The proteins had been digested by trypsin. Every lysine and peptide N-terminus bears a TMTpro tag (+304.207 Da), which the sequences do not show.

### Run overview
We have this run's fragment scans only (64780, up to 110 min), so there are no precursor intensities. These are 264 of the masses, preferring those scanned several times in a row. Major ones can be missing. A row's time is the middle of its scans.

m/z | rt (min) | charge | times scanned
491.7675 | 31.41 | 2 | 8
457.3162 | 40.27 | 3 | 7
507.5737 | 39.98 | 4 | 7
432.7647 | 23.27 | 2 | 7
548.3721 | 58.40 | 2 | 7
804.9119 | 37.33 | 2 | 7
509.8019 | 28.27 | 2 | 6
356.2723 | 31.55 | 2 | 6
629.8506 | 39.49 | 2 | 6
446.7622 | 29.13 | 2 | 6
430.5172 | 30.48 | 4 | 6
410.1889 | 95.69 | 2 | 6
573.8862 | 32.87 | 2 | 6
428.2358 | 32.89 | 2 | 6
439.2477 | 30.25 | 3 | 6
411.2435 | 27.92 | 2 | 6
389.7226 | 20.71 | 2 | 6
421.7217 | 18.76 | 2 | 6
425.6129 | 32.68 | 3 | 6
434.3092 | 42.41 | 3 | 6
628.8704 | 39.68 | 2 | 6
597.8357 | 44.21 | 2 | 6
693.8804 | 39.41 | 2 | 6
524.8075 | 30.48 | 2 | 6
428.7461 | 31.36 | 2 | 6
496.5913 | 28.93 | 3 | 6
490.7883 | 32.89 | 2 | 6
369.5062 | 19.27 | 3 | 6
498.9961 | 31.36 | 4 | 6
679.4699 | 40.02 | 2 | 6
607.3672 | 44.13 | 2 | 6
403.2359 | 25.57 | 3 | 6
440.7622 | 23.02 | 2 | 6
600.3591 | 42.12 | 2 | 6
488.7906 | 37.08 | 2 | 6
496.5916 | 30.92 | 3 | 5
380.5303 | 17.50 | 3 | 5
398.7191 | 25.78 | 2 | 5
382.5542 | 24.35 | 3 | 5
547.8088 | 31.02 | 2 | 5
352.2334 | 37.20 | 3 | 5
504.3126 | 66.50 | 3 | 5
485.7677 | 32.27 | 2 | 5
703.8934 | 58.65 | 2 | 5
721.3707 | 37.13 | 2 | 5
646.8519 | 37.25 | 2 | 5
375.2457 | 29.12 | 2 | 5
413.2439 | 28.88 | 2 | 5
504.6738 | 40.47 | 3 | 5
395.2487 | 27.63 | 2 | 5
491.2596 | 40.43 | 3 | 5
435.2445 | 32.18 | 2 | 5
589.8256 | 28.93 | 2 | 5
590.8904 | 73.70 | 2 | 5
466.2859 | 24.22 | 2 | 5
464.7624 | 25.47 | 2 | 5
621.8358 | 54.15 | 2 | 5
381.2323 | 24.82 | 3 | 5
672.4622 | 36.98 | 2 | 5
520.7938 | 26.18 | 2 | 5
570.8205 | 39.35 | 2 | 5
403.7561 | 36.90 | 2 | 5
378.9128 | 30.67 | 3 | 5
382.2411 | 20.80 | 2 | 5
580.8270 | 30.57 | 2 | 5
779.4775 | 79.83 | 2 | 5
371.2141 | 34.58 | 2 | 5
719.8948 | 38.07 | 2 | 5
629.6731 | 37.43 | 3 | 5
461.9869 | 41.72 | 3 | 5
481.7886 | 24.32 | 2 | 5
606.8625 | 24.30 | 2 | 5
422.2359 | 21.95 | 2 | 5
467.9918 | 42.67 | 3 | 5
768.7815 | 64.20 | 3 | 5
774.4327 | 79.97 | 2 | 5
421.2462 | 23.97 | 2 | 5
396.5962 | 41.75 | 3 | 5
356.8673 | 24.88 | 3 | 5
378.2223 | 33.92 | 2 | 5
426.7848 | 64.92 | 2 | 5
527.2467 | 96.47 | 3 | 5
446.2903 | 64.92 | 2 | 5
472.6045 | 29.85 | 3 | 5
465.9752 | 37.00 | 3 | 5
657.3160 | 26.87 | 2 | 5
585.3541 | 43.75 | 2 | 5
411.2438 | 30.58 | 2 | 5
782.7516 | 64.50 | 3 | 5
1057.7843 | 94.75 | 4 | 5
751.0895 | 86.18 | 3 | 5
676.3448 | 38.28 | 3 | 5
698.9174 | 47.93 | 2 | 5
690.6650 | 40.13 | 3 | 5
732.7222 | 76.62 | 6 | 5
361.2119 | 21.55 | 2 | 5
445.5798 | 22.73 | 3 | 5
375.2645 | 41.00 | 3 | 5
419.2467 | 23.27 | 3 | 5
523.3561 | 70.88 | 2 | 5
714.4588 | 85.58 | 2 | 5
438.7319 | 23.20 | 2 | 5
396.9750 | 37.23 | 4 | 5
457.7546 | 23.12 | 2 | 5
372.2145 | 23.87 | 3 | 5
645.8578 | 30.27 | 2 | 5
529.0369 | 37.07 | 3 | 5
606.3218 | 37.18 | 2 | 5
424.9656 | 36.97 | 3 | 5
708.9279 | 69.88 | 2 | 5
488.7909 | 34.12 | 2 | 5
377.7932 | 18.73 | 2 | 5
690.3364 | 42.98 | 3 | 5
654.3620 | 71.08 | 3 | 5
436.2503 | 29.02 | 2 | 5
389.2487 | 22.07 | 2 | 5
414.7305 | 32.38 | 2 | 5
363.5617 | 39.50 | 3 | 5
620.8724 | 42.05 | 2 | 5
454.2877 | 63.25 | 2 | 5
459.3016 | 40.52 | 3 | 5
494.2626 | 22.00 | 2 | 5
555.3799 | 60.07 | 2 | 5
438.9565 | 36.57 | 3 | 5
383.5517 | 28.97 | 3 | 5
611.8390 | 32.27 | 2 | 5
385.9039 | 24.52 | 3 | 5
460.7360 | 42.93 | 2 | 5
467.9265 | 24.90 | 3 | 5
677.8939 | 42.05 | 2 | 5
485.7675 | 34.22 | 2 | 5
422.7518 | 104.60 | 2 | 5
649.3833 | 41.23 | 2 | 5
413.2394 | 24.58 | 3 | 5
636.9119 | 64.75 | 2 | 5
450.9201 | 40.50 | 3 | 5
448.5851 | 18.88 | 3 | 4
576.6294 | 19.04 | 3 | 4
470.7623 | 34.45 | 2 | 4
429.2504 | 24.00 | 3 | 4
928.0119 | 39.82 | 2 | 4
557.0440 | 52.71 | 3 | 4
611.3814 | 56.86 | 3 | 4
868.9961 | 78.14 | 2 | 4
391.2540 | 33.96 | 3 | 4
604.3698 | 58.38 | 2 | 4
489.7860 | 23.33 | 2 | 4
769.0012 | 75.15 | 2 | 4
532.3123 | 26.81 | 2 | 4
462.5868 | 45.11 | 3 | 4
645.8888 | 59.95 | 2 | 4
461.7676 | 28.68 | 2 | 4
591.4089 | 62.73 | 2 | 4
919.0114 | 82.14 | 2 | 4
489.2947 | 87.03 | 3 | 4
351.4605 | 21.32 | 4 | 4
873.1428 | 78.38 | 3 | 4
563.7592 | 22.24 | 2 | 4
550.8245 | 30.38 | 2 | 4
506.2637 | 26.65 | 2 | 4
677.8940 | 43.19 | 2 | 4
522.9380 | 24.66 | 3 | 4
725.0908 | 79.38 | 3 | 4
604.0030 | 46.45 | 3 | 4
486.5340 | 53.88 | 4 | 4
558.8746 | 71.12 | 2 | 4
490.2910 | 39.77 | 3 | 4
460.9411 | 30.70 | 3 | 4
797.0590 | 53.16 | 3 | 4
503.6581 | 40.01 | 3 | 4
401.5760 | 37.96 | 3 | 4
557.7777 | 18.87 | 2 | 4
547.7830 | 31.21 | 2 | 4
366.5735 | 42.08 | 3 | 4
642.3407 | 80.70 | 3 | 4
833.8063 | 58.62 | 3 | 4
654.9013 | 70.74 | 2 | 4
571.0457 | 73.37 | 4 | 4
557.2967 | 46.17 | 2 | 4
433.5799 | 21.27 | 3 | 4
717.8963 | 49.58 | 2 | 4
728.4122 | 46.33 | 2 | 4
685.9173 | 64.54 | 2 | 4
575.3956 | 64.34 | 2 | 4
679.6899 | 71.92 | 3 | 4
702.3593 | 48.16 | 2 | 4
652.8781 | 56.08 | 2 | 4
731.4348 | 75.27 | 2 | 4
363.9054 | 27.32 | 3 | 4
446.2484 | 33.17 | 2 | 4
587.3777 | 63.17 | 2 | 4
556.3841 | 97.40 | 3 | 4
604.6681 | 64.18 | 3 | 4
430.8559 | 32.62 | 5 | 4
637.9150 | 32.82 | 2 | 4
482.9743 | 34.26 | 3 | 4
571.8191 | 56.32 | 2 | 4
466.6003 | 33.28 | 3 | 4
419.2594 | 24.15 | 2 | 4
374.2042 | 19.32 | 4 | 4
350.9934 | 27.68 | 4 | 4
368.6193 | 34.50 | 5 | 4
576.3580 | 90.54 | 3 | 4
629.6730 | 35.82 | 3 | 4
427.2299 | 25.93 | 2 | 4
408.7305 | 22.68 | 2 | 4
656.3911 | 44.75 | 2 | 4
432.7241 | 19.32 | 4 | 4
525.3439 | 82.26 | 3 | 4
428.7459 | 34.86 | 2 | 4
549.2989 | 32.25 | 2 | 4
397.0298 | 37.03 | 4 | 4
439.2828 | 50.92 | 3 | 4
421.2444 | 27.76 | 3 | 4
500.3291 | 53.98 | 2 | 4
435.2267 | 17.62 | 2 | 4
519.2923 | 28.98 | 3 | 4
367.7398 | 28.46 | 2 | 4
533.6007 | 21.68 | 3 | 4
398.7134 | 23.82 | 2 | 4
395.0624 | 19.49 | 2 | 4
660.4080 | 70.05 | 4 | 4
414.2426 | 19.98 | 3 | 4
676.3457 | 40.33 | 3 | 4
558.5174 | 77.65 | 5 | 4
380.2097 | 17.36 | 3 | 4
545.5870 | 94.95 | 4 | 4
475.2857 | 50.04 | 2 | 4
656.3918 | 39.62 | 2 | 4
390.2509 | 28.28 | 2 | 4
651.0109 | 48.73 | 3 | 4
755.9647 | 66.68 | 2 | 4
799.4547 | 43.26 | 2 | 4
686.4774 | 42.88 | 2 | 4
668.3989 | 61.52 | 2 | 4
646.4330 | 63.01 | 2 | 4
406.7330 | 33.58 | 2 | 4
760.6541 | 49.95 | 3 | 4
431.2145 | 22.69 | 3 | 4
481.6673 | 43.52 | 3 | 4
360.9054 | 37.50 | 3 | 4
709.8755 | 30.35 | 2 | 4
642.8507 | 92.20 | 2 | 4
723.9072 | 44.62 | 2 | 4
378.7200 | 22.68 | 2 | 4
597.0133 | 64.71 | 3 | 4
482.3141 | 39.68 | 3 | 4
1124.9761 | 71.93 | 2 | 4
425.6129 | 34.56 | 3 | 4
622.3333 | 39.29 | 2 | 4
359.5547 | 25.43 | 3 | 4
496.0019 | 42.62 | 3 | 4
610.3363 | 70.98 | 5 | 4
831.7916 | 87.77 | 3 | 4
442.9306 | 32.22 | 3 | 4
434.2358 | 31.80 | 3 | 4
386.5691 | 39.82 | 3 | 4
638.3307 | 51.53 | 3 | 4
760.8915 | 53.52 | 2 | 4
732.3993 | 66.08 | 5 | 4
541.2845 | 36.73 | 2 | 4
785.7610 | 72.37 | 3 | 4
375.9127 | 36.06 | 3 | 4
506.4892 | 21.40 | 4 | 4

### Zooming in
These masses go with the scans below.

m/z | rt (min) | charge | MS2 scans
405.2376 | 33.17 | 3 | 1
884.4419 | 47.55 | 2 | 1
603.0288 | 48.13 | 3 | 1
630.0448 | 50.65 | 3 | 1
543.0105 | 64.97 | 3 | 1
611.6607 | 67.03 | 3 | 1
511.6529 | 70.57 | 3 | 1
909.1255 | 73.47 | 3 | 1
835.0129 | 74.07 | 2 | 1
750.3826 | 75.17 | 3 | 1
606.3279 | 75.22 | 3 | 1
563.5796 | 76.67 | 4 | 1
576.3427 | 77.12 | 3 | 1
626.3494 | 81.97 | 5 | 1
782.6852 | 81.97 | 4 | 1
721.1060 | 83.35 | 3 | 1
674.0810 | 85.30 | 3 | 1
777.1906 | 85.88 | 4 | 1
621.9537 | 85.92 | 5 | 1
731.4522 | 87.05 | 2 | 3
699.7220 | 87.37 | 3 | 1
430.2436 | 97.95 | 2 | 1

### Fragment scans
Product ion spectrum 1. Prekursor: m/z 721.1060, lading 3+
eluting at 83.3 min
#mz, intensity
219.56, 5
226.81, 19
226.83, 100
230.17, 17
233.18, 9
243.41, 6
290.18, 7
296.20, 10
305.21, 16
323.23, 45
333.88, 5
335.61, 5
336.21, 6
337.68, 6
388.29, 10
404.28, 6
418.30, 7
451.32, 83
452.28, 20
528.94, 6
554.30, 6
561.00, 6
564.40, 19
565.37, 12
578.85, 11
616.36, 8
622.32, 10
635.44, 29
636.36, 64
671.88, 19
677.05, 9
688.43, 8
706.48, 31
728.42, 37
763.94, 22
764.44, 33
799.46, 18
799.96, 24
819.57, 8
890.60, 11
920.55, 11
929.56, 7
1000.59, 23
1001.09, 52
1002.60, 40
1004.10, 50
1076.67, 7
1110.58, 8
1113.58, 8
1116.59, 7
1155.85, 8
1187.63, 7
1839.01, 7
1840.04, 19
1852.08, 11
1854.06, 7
Putative IDs: no peptide assigned

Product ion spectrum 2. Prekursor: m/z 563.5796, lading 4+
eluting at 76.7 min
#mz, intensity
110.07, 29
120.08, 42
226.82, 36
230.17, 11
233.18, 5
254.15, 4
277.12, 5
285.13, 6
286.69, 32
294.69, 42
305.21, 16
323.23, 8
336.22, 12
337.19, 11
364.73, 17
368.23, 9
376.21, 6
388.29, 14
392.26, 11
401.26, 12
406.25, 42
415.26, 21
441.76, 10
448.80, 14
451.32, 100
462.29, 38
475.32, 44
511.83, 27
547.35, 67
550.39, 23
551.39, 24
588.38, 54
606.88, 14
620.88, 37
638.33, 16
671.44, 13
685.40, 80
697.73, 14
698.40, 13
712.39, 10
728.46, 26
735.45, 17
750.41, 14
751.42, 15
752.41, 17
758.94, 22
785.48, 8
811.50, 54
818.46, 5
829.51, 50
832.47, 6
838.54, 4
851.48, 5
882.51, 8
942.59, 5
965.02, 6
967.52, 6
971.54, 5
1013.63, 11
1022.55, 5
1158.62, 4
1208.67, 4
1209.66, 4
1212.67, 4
Putative IDs:
#1 KADVAFEFFHK (confidence 0.99)
Labelled peaks: 451.32 (y1) | 588.38 (y2) | 294.69 (y2^2) | 735.45 (y3) | 368.23 (y3^2) | 882.51 (y4) | 441.76 (y4^2) | 1158.62 (y6) | 462.29 (b3^2) | 511.83 (b4^2) | 547.35 (b5^2) | 620.88 (b6^2) | 685.40 (b7^2) | 758.94 (b8^2) | 832.47 (b9^2) | 277.12 (internal FE) | 285.13 (internal FH) | 110.07 (imm H) | 120.08 (imm F) | 305.21 (cleaved tag)

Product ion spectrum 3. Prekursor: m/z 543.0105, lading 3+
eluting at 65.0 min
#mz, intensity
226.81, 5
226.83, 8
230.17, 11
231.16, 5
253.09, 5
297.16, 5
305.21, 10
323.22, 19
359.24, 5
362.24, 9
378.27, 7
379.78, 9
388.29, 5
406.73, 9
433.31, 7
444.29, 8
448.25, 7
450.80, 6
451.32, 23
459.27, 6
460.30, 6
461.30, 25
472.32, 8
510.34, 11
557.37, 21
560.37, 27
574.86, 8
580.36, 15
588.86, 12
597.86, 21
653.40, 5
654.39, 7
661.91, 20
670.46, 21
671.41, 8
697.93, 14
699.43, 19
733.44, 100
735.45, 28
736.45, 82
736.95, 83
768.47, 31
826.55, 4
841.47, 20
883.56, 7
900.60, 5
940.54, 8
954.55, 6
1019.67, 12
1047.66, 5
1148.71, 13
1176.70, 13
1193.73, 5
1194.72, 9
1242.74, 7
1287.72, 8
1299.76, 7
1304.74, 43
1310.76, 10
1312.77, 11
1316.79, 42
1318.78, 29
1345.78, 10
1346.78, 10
Putative IDs:
#1 RLIVGGFEK (confidence 0.99)
Labelled peaks: 451.32 (y1) | 580.36 (y2) | 841.47 (y5) | 940.54 (y6) | 231.16 (b1^2) | 900.60 (b6) | 450.80 (b6^2) | 1047.66 (b7) | 1176.70 (b8) | 588.86 (b8^2) | 433.31 (y1-H2O) | 1148.71 (y8-H2O) | 557.37 (b2-NH3) | 670.46 (b3-NH3) | 826.55 (b5-NH3) | 883.56 (b6-NH3) | 1019.67 (a7) | 305.21 (cleaved tag)

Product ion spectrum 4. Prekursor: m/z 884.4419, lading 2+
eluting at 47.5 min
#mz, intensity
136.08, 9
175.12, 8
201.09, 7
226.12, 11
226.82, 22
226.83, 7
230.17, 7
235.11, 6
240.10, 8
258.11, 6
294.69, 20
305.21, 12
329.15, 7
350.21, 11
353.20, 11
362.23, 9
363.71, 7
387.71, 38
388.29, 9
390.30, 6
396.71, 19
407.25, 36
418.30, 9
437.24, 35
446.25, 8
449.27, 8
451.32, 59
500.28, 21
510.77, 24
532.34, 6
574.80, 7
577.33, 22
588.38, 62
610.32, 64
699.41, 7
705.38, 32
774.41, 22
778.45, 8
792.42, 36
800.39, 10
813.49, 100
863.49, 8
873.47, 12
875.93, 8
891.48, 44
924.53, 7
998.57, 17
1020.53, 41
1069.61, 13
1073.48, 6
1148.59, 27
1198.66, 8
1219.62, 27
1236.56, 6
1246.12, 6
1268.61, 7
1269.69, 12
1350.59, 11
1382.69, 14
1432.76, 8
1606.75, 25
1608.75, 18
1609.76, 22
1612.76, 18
Putative IDs:
#1 LNYSGEGNEPVER (confidence 0.90)
Labelled peaks: 175.12 (y1) | 500.28 (y4) | 800.39 (y7) | 1073.48 (y10) | 1236.56 (y11) | 1350.59 (y12) | 418.30 (b1) | 532.34 (b2) | 1268.61 (b9) | 390.30 (a1) | 875.93 (parent-NH3^2) | 136.08 (imm Y) | 305.21 (cleaved tag)
Likely interfering peptide: GSQQSVEQAYAEAGQPQHK (3+, m/z 884.46): 449.27 (b2) | 451.32 (y1) | 577.33 (b3) | 588.38 (y2) | 705.38 (b4) | 792.42 (b5) | 813.49 (y4) | 891.48 (b6) | 998.57 (y6) | 1020.53 (b7) | 1069.61 (y7) | 1148.59 (b8) | 1198.66 (y8) | 1219.62 (b9) | 1269.69 (y9) | 1382.69 (b10) | 1432.76 (y10)

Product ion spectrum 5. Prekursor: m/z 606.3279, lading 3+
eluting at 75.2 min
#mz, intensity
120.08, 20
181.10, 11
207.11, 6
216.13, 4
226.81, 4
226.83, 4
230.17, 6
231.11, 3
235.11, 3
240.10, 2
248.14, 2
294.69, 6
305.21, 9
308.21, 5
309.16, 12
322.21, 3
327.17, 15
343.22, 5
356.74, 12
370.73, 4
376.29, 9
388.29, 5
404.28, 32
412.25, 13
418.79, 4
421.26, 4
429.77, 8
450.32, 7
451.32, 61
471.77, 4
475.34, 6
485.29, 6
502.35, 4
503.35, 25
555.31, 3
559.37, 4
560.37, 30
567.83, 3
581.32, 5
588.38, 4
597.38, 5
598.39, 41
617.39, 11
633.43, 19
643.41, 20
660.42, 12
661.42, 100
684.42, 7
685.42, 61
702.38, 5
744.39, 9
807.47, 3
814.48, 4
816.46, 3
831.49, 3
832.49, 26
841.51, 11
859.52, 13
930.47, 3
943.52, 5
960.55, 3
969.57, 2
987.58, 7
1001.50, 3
Putative IDs:
#1 FEYWAMPHK (confidence 0.99)
Labelled peaks: 451.32 (y1) | 588.38 (y2) | 294.69 (y2^2) | 343.22 (y3^2) | 581.32 (b2) | 744.39 (b3) | 930.47 (b4) | 1001.50 (b5) | 120.08 (imm F) | 305.21 (cleaved tag)

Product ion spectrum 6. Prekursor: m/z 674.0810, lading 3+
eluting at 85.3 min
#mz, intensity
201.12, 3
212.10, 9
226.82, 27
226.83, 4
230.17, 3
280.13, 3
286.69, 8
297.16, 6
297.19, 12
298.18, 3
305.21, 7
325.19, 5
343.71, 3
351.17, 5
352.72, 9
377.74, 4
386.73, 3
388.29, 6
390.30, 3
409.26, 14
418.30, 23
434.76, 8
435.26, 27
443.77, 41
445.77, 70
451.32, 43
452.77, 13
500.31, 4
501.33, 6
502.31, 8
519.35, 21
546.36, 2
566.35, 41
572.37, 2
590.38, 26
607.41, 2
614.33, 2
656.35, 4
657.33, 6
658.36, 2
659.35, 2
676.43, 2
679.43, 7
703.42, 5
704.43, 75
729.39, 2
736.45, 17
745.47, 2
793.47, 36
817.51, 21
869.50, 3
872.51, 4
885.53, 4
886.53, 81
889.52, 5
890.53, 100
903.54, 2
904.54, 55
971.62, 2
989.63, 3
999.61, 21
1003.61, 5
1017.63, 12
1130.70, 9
Putative IDs:
#1 ITANLSILPGGLDK (confidence 0.99)
Labelled peaks: 451.32 (y1) | 566.35 (y2) | 679.43 (y3) | 736.45 (y4) | 793.47 (y5) | 890.53 (y6) | 445.77 (y6^2) | 1003.61 (y7) | 502.31 (y7^2) | 418.30 (b1) | 519.35 (b2) | 590.38 (b3) | 704.43 (b4) | 817.51 (b5) | 904.54 (b6) | 1017.63 (b7) | 1130.70 (b8) | 872.51 (y6-H2O) | 501.33 (b2-H2O) | 572.37 (b3-H2O) | 886.53 (b6-H2O) | 999.61 (b7-H2O) | 390.30 (a1) | 676.43 (a4) | 989.63 (a7) | 201.12 (internal LS) | 212.10 (internal PGG) | 325.19 (internal LPGG) | 305.21 (cleaved tag)

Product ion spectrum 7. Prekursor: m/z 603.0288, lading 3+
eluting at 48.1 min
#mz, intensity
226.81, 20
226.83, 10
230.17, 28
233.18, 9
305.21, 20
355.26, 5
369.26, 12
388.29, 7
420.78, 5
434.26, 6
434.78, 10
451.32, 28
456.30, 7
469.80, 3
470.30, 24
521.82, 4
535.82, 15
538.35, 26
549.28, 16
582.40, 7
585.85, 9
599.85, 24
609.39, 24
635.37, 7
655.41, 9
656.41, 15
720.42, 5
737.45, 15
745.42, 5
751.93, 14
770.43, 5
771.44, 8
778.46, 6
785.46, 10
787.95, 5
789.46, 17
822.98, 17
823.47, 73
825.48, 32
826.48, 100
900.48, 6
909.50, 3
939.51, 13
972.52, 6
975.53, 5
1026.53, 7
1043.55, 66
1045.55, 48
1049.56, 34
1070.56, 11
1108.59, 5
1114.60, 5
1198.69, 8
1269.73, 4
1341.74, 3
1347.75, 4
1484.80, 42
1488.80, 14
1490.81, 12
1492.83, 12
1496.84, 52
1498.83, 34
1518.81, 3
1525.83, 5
Putative IDs:
#1 KMAMQASK (confidence 0.99)
Labelled peaks: 451.32 (y1) | 538.35 (y2) | 609.39 (y3) | 737.45 (y4) | 1070.56 (y7) | 369.26 (b1^2) | 434.78 (b2^2) | 470.30 (b3^2) | 535.82 (b4^2) | 1198.69 (b5) | 599.85 (b5^2) | 1269.73 (b6) | 635.37 (b6^2) | 720.42 (y4-NH3) | 305.21 (cleaved tag)

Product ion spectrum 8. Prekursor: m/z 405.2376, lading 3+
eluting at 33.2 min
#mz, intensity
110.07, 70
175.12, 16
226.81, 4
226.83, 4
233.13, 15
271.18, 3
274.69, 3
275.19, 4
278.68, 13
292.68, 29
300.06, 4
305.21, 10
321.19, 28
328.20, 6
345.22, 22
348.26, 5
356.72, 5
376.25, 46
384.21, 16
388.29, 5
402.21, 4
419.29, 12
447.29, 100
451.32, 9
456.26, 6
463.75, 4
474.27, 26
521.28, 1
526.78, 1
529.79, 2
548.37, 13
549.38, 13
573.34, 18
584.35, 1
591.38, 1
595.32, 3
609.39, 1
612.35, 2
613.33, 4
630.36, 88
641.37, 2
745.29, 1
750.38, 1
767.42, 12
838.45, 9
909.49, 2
Putative IDs:
#1 AAHGVEGIR (confidence 0.99)
Labelled peaks: 175.12 (y1) | 345.22 (y3) | 474.27 (y4) | 573.34 (y5) | 630.36 (y6) | 767.42 (y7) | 384.21 (y7^2) | 838.45 (y8) | 376.25 (b1) | 447.29 (b2) | 584.35 (b3) | 292.68 (b3^2) | 641.37 (b4) | 321.19 (b4^2) | 463.75 (b7^2) | 271.18 (y2-NH3) | 328.20 (y3-NH3) | 456.26 (y4-H2O) | 612.35 (y6-H2O) | 613.33 (y6-NH3) | 750.38 (y7-NH3) | 348.26 (a1) | 419.29 (a2) | 110.07 (imm H) | 305.21 (cleaved tag)

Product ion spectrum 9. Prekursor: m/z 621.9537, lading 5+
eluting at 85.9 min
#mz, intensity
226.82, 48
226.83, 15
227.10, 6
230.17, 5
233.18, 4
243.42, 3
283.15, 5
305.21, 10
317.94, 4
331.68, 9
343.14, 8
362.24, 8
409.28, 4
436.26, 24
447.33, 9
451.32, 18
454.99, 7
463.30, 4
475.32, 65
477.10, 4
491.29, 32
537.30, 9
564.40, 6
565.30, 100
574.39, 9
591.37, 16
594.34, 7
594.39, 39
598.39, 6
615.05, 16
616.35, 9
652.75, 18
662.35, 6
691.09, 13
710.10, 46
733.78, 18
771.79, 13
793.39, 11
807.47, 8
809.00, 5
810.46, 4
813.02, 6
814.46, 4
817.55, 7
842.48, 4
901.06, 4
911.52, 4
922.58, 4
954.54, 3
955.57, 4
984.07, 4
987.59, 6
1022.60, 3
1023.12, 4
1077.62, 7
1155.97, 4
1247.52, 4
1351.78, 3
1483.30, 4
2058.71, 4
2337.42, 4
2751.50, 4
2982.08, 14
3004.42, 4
Putative IDs:
#1 MEPMNAGDLAFFDKIPLKR (confidence 0.65)
#2 MEPMNAGDIAFFDKIPLKR (confidence 0.35)
I/L variants: identical fragment masses.
Labelled peaks, taking the likeliest candidate: 817.55 (y4) | 409.28 (y4^2) | 454.99 (y6^3) | 813.02 (y8^2) | 591.37 (y9^3) | 615.05 (y10^3) | 652.75 (y11^3) | 691.09 (y12^3) | 710.10 (y13^3) | 733.78 (y14^3) | 771.79 (y15^3) | 436.26 (b1) | 565.30 (b2) | 662.35 (b3) | 793.39 (b4) | 537.30 (a2) | 227.10 (internal EP) | 343.14 (internal PMN) | 305.21 (cleaved tag)
Likely interfering peptide: AIFGNFPESFK (3+, m/z 622.35): 451.32 (y1) | 598.39 (y2) | 807.47 (b5) | 814.46 (y4) | 911.52 (y5) | 954.54 (b6)

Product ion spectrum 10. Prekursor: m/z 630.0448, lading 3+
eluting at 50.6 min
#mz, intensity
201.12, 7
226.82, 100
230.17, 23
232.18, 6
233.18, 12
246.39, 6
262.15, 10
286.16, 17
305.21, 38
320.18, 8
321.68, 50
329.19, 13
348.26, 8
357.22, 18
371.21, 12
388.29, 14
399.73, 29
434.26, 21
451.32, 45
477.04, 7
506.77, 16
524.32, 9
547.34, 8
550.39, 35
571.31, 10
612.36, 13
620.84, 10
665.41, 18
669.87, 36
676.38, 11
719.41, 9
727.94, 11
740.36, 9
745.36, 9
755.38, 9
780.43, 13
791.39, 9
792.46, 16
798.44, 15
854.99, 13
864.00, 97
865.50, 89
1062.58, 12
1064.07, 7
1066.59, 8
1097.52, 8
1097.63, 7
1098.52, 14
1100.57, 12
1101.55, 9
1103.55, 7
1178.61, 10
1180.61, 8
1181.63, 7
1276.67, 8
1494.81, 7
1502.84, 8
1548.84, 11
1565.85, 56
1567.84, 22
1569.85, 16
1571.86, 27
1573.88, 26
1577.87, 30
Putative IDs:
#1 Q(deam)LEKDDVK (confidence 0.99)
Labelled peaks: 451.32 (y1) | 550.39 (y2) | 665.41 (y3) | 727.94 (y7^2) | 434.26 (b1) | 547.34 (b2) | 676.38 (b3) | 612.36 (b5^2) | 669.87 (b6^2) | 719.41 (b7^2) | 305.21 (cleaved tag)

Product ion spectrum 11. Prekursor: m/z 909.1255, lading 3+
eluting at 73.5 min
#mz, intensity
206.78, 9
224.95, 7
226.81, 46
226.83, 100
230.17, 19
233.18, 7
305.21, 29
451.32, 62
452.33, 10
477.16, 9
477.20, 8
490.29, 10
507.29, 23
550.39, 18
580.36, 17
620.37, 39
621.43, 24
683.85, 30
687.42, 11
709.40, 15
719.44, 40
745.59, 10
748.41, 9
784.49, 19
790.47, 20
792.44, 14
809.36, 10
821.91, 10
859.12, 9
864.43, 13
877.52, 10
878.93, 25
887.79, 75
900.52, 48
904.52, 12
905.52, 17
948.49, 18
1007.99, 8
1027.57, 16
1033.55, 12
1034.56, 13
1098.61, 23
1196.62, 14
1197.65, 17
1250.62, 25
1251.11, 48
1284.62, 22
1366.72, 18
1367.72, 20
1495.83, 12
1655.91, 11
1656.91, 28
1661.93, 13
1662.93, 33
Putative IDs:
#1 GQETLDRFDFQDLM(ox)EEK (confidence 0.90)
Labelled peaks: 451.32 (y1) | 580.36 (y2) | 709.40 (y3) | 490.29 (b2) | 948.49 (b6) | 683.85 (b9^2) | 878.93 (b12^2) | 792.44 (y4-CH4SO) | 905.52 (y5-CH4SO) | 887.79 (parent-CH4SO^3) | 305.21 (cleaved tag)

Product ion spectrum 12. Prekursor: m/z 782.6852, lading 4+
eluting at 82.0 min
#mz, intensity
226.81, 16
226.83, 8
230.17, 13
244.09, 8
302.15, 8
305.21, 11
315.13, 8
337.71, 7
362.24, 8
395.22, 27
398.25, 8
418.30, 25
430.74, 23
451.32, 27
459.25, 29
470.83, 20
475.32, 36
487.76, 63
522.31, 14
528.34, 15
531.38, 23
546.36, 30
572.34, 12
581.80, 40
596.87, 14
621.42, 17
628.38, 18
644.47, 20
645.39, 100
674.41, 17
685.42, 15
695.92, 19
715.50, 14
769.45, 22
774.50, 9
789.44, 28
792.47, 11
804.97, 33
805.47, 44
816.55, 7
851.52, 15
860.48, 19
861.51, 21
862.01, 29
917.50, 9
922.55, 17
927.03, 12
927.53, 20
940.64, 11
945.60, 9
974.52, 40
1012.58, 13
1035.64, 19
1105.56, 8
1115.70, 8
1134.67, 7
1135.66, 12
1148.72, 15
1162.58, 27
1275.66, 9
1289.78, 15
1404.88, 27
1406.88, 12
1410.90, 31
Putative IDs:
#1 GIAQDAGGMGLMIAFTPHDGKK (confidence 0.99)
Labelled peaks: 451.32 (y1) | 940.64 (y3) | 470.83 (y3^2) | 528.34 (y4^2) | 596.87 (y5^2) | 398.25 (y5^3) | 1289.78 (y6) | 645.39 (y6^2) | 695.92 (y7^2) | 769.45 (y8^2) | 804.97 (y9^2) | 861.51 (y10^2) | 927.03 (y11^2) | 362.24 (b1) | 475.32 (b2) | 546.36 (b3) | 674.41 (b4) | 789.44 (b5) | 860.48 (b6) | 917.50 (b7) | 974.52 (b8) | 1105.56 (b9) | 1162.58 (b10) | 1275.66 (b11) | 244.09 (internal QD) | 302.15 (internal MGL) | 315.13 (internal AQD) | 305.21 (cleaved tag) | 805.47 (y9^2 13C) | 862.01 (y10^2 13C) | 927.53 (y11^2 13C)

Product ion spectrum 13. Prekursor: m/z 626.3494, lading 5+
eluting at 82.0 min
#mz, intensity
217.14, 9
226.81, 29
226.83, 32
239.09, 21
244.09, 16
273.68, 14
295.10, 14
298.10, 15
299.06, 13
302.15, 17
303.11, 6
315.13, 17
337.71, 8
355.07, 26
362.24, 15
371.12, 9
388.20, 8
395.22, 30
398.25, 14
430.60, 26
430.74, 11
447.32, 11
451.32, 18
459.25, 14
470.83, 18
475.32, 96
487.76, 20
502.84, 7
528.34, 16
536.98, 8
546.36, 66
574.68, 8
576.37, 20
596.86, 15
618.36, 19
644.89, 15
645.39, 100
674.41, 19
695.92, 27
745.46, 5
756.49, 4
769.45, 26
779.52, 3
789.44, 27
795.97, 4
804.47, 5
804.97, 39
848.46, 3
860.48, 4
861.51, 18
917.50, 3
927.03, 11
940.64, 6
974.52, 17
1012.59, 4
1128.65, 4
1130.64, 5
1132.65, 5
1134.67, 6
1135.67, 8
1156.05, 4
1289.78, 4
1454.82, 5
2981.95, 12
Same neutral mass as scan 12, at another charge and at about the same time. Recurring here: that scan's y5^3, y6, y6^2, y7^2, y8^2, y9^2, y10^2 and y11^2.
Putative IDs:
#1 GIAQDAGGMGLMIAFTPHDGKK (confidence 0.99)
Labelled peaks: 451.32 (y1) | 940.64 (y3) | 470.83 (y3^2) | 528.34 (y4^2) | 596.86 (y5^2) | 398.25 (y5^3) | 1289.78 (y6) | 645.39 (y6^2) | 430.60 (y6^3) | 695.92 (y7^2) | 769.45 (y8^2) | 804.97 (y9^2) | 536.98 (y9^3) | 861.51 (y10^2) | 574.68 (y10^3) | 927.03 (y11^2) | 618.36 (y11^3) | 362.24 (b1) | 475.32 (b2) | 546.36 (b3) | 674.41 (b4) | 789.44 (b5) | 860.48 (b6) | 917.50 (b7) | 974.52 (b8) | 795.97 (y9-H2O^2) | 447.32 (a2) | 244.09 (internal QD) | 302.15 (internal MGL) | 303.11 (internal GGMG) | 315.13 (internal AQD)

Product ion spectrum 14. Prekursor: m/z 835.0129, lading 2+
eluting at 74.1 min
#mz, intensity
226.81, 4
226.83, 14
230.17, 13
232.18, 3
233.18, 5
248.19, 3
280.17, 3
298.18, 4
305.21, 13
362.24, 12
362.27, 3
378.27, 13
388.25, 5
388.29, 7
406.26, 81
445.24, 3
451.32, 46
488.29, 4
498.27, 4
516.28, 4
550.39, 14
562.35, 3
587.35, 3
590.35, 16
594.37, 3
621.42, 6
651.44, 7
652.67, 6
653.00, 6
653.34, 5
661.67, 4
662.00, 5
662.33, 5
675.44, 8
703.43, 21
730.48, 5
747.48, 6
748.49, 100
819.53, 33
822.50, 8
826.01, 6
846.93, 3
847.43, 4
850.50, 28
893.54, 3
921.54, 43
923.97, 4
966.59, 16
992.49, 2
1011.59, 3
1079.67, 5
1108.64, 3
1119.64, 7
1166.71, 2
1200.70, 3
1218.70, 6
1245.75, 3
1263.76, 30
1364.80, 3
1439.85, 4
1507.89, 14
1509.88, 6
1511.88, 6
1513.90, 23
Putative IDs:
#1 TPSLFAPTVK (confidence 0.99)
Labelled peaks: 451.32 (y1) | 550.39 (y2) | 651.44 (y3) | 748.49 (y4) | 819.53 (y5) | 966.59 (y6) | 1079.67 (y7) | 1166.71 (y8) | 1263.76 (y9) | 406.26 (b1) | 590.35 (b3) | 703.43 (b4) | 850.50 (b5) | 921.54 (b6) | 1119.64 (b8) | 1218.70 (b9) | 730.48 (y4-H2O) | 1245.75 (y9-H2O) | 1200.70 (b9-H2O) | 378.27 (a1) | 562.35 (a3) | 675.44 (a4) | 822.50 (a5) | 893.54 (a6) | 826.01 (parent-H2O^2) | 280.17 (internal PSL-H2O) | 298.18 (internal PSL) | 445.24 (internal PSLF) | 516.28 (internal PSLFA) | 305.21 (cleaved tag)

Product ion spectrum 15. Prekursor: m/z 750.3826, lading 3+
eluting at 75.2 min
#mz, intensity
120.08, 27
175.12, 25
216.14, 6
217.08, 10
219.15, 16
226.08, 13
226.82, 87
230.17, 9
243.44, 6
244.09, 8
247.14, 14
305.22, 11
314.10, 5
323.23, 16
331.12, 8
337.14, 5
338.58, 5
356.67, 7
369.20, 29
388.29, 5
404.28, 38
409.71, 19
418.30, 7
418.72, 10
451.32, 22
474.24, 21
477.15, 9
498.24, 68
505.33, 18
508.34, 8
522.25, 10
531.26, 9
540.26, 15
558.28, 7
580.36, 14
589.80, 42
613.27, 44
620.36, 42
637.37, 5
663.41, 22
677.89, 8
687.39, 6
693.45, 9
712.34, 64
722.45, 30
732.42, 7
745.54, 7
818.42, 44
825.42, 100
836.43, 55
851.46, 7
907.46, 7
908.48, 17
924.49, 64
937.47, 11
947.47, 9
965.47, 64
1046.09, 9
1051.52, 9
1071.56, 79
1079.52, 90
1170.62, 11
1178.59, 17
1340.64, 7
Putative IDs:
#1 VTDESENVFVLVDEGHR (confidence 0.99)
Labelled peaks: 175.12 (y1) | 369.20 (y3) | 498.24 (y4) | 613.27 (y5) | 712.34 (y6) | 356.67 (y6^2) | 825.42 (y7) | 924.49 (y8) | 1071.56 (y9) | 1170.62 (y10) | 404.28 (b1) | 505.33 (b2) | 620.36 (b3) | 836.43 (b5) | 965.47 (b6) | 1079.52 (b7) | 1178.59 (b8) | 907.46 (y8-NH3) | 818.42 (b5-H2O) | 947.47 (b6-H2O) | 937.47 (a6) | 1051.52 (a7) | 217.08 (internal TD) | 219.15 (internal VF-CO) | 226.08 (internal EN-H2O) | 244.09 (internal EN) | 247.14 (internal VF) | 331.12 (internal SEN) | 120.08 (imm F) | 305.22 (cleaved tag)

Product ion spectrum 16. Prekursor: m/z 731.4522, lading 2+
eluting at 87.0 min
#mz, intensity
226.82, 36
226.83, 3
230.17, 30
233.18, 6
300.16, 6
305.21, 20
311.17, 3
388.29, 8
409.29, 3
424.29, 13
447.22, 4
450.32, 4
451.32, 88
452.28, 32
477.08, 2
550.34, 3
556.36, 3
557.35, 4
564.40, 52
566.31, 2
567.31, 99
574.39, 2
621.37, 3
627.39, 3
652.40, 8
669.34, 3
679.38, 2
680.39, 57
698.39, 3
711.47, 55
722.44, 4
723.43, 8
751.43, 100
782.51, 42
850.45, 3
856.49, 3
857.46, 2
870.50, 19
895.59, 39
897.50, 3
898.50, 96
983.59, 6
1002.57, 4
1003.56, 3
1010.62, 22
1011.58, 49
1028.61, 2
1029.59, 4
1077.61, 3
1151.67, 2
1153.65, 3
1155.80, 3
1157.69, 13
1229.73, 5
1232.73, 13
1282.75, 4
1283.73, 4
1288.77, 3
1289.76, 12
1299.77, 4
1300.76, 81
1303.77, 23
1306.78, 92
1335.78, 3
Putative IDs:
#1 FDLAFIK (confidence 0.99)
Labelled peaks: 451.32 (y1) | 564.40 (y2) | 711.47 (y3) | 782.51 (y4) | 895.59 (y5) | 1010.62 (y6) | 452.28 (b1) | 567.31 (b2) | 680.39 (b3) | 751.43 (b4) | 898.50 (b5) | 1011.58 (b6) | 424.29 (a1) | 652.40 (a3) | 723.43 (a4) | 870.50 (a5) | 983.59 (a6) | 722.44 (parent-H2O^2) | 300.16 (internal DLA) | 447.22 (internal DLAF) | 305.21 (cleaved tag)

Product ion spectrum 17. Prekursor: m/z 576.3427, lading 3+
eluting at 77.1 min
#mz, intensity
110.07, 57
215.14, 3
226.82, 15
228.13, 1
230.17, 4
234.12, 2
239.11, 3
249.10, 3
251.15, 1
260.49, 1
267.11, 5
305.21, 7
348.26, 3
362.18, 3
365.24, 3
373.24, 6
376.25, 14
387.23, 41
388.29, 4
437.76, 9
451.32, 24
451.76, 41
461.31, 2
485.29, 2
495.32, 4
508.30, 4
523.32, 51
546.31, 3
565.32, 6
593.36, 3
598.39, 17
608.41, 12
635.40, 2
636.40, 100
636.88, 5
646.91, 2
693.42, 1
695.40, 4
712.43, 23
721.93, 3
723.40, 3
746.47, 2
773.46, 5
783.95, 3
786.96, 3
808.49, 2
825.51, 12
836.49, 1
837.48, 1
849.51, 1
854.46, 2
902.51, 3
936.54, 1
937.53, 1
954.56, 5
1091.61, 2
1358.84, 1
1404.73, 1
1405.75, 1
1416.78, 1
Putative IDs:
#1 AFLHELNFK (confidence 0.99)
Labelled peaks: 451.32 (y1) | 598.39 (y2) | 712.43 (y3) | 825.51 (y4) | 954.56 (y5) | 1091.61 (y6) | 546.31 (y6^2) | 376.25 (b1) | 523.32 (b2) | 636.40 (b3) | 773.46 (b4) | 387.23 (b4^2) | 902.51 (b5) | 451.76 (b5^2) | 508.30 (b6^2) | 565.32 (b7^2) | 695.40 (y3-NH3) | 808.49 (y4-NH3) | 936.54 (y5-H2O) | 937.53 (y5-NH3) | 348.26 (a1) | 495.32 (a2) | 608.41 (a3) | 228.13 (internal LN) | 239.11 (internal HE-CO) | 249.10 (internal HE-H2O) | 251.15 (internal LH) | 267.11 (internal HE) | 110.07 (imm H) | 305.21 (cleaved tag)

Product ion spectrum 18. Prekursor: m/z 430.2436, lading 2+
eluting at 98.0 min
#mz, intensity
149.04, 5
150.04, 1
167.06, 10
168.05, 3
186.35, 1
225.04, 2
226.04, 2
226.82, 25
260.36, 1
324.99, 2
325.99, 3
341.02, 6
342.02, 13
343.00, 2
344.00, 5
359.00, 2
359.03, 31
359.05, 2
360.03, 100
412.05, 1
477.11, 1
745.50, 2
Putative IDs: unassigned

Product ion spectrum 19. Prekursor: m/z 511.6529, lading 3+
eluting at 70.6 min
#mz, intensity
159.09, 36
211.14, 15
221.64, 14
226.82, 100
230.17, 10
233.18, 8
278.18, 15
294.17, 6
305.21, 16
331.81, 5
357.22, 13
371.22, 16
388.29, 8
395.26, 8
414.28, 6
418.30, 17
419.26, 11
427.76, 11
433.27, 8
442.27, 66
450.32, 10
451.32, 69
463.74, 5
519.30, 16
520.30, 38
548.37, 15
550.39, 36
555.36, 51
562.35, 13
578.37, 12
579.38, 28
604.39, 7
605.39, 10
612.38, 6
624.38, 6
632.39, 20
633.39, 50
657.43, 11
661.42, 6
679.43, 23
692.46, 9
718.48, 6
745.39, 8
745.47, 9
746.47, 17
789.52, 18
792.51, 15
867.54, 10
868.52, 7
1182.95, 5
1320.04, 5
Putative IDs:
#1 HLWLEVK (confidence 0.99)
Labelled peaks: 451.32 (y1) | 550.39 (y2) | 679.43 (y3) | 792.51 (y4) | 442.27 (b1) | 221.64 (b1^2) | 555.36 (b2) | 278.18 (b2^2) | 371.22 (b3^2) | 427.76 (b4^2) | 661.42 (y3-H2O) | 414.28 (a1) | 159.09 (imm W) | 305.21 (cleaved tag)
Likely interfering peptide: NTLIPLQK (3+, m/z 512.33): 520.30 (b2) | 579.38 (y2) | 633.39 (b3) | 692.46 (y3) | 746.47 (b4) | 789.52 (y4)

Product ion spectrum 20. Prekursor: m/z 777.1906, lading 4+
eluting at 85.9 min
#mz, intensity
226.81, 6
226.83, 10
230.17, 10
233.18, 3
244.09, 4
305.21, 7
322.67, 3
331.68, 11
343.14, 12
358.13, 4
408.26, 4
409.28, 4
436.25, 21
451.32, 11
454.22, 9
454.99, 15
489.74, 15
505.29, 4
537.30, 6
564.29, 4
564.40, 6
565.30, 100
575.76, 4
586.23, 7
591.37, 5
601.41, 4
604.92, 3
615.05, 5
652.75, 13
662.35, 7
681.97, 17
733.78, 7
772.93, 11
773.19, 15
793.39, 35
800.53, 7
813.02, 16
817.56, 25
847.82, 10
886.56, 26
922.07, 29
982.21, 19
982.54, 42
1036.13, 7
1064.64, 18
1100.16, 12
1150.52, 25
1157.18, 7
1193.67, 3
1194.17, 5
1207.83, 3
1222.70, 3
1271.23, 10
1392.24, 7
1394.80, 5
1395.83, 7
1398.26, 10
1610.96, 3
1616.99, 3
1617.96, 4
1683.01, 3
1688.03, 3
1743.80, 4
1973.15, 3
Putative IDs:
#1 MEPMNAGDLAFFDKIPLKR (confidence 0.65)
#2 MEPMNAGDIAFFDKIPLKR (confidence 0.35)
I/L variants: identical fragment masses.
Labelled peaks, taking the likeliest candidate: 817.56 (y4) | 409.28 (y4^2) | 681.97 (y6^2) | 454.99 (y6^3) | 813.02 (y8^2) | 886.56 (y9^2) | 591.37 (y9^3) | 922.07 (y10^2) | 615.05 (y10^3) | 652.75 (y11^3) | 1036.13 (y12^2) | 1064.64 (y13^2) | 1100.16 (y14^2) | 733.78 (y14^3) | 1157.18 (y15^2) | 1222.70 (y16^2) | 1271.23 (y17^2) | 847.82 (y17^3) | 436.25 (b1) | 565.30 (b2) | 662.35 (b3) | 793.39 (b4) | 1150.52 (b8) | 1743.80 (b13) | 800.53 (y4-NH3) | 408.26 (a1) | 537.30 (a2) | 772.93 (parent-NH3^4) | 244.09 (internal AGD) | 343.14 (internal PMN) | 358.13 (internal NAGD) | 586.23 (internal PMNAGD) | 305.21 (cleaved tag) | 773.19 (parent-NH3^4 13C)

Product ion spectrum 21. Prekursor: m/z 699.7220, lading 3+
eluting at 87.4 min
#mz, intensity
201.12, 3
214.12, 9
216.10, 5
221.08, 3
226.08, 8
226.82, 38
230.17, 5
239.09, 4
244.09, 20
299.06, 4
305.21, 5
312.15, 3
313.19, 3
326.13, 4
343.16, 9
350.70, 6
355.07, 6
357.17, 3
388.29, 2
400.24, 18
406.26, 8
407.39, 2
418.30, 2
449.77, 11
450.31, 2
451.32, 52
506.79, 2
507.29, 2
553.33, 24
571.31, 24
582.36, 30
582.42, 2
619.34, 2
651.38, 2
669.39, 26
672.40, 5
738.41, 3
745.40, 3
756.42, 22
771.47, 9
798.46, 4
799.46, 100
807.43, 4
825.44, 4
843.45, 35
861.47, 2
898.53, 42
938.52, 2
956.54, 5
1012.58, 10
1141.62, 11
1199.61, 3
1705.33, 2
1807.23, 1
Putative IDs:
#1 TFFVVNELSSSMK (confidence 0.99)
Labelled peaks: 451.32 (y1) | 582.36 (y2) | 669.39 (y3) | 756.42 (y4) | 843.45 (y5) | 956.54 (y6) | 1199.61 (y8) | 406.26 (b1) | 553.33 (b2) | 799.46 (b4) | 898.53 (b5) | 1012.58 (b6) | 1141.62 (b7) | 651.38 (y3-H2O) | 738.41 (y4-H2O) | 825.44 (y5-H2O) | 938.52 (y6-H2O) | 672.40 (a3) | 771.47 (a4) | 201.12 (internal LS) | 214.12 (internal VN) | 216.10 (internal NE-CO) | 226.08 (internal NE-H2O) | 244.09 (internal NE) | 313.19 (internal VVN) | 343.16 (internal VNE) | 357.17 (internal NEL) | 305.21 (cleaved tag)

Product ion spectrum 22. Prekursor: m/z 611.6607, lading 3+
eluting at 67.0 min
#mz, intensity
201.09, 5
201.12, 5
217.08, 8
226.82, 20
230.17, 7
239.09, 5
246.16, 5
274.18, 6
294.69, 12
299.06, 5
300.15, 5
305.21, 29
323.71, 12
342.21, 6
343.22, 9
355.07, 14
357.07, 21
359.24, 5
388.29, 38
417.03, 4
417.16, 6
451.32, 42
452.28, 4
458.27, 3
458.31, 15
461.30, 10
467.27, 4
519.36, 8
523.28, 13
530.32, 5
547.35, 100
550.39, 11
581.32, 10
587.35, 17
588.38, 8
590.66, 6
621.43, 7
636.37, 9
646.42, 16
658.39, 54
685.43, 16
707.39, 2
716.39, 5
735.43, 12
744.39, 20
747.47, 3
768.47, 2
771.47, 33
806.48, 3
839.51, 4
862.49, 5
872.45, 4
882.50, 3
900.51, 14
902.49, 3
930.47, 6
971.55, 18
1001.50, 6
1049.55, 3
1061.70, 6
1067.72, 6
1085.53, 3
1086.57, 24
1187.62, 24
Against scan 5, this peptide measures about 16.00 Da heavier. The peaks in common include scan 5's b2, b3, b4, b5, y1, y2, y2^2 and y3^2.
Putative IDs:
#1 FEYWAM(ox)PHK (confidence 0.99)
Labelled peaks: 451.32 (y1) | 588.38 (y2) | 294.69 (y2^2) | 685.43 (y3) | 343.22 (y3^2) | 452.28 (b1) | 581.32 (b2) | 744.39 (b3) | 930.47 (b4) | 1001.50 (b5) | 768.47 (y4-CH4SO) | 839.51 (y5-CH4SO) | 716.39 (a3) | 305.21 (cleaved tag)

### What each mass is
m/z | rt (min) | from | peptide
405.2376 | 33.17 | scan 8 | AAHGVEGIR
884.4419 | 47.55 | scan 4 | LNYSGEGNEPVER
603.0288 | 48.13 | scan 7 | KMAMQASK
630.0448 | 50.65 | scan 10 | Q(deam)LEKDDVK
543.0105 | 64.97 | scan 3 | RLIVGGFEK
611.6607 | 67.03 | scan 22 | FEYWAM(ox)PHK
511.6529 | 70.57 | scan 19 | HLWLEVK
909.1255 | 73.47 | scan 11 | GQETLDRFDFQDLM(ox)EEK
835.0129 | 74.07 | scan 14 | TPSLFAPTVK
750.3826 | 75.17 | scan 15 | VTDESENVFVLVDEGHR
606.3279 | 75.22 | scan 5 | FEYWAMPHK
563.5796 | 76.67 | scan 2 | KADVAFEFFHK
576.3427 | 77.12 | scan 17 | AFLHELNFK
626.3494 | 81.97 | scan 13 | GIAQDAGGMGLMIAFTPHDGKK
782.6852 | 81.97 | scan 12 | GIAQDAGGMGLMIAFTPHDGKK
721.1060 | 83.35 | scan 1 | unassigned
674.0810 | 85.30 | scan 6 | ITANLSILPGGLDK
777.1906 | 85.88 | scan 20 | MEPMNAGDLAFFDKIPLKR (I or L uncertain)
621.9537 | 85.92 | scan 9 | MEPMNAGDLAFFDKIPLKR (I or L uncertain)
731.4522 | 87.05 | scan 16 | FDLAFIK
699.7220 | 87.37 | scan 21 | TFFVVNELSSSMK
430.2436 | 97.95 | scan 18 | unassigned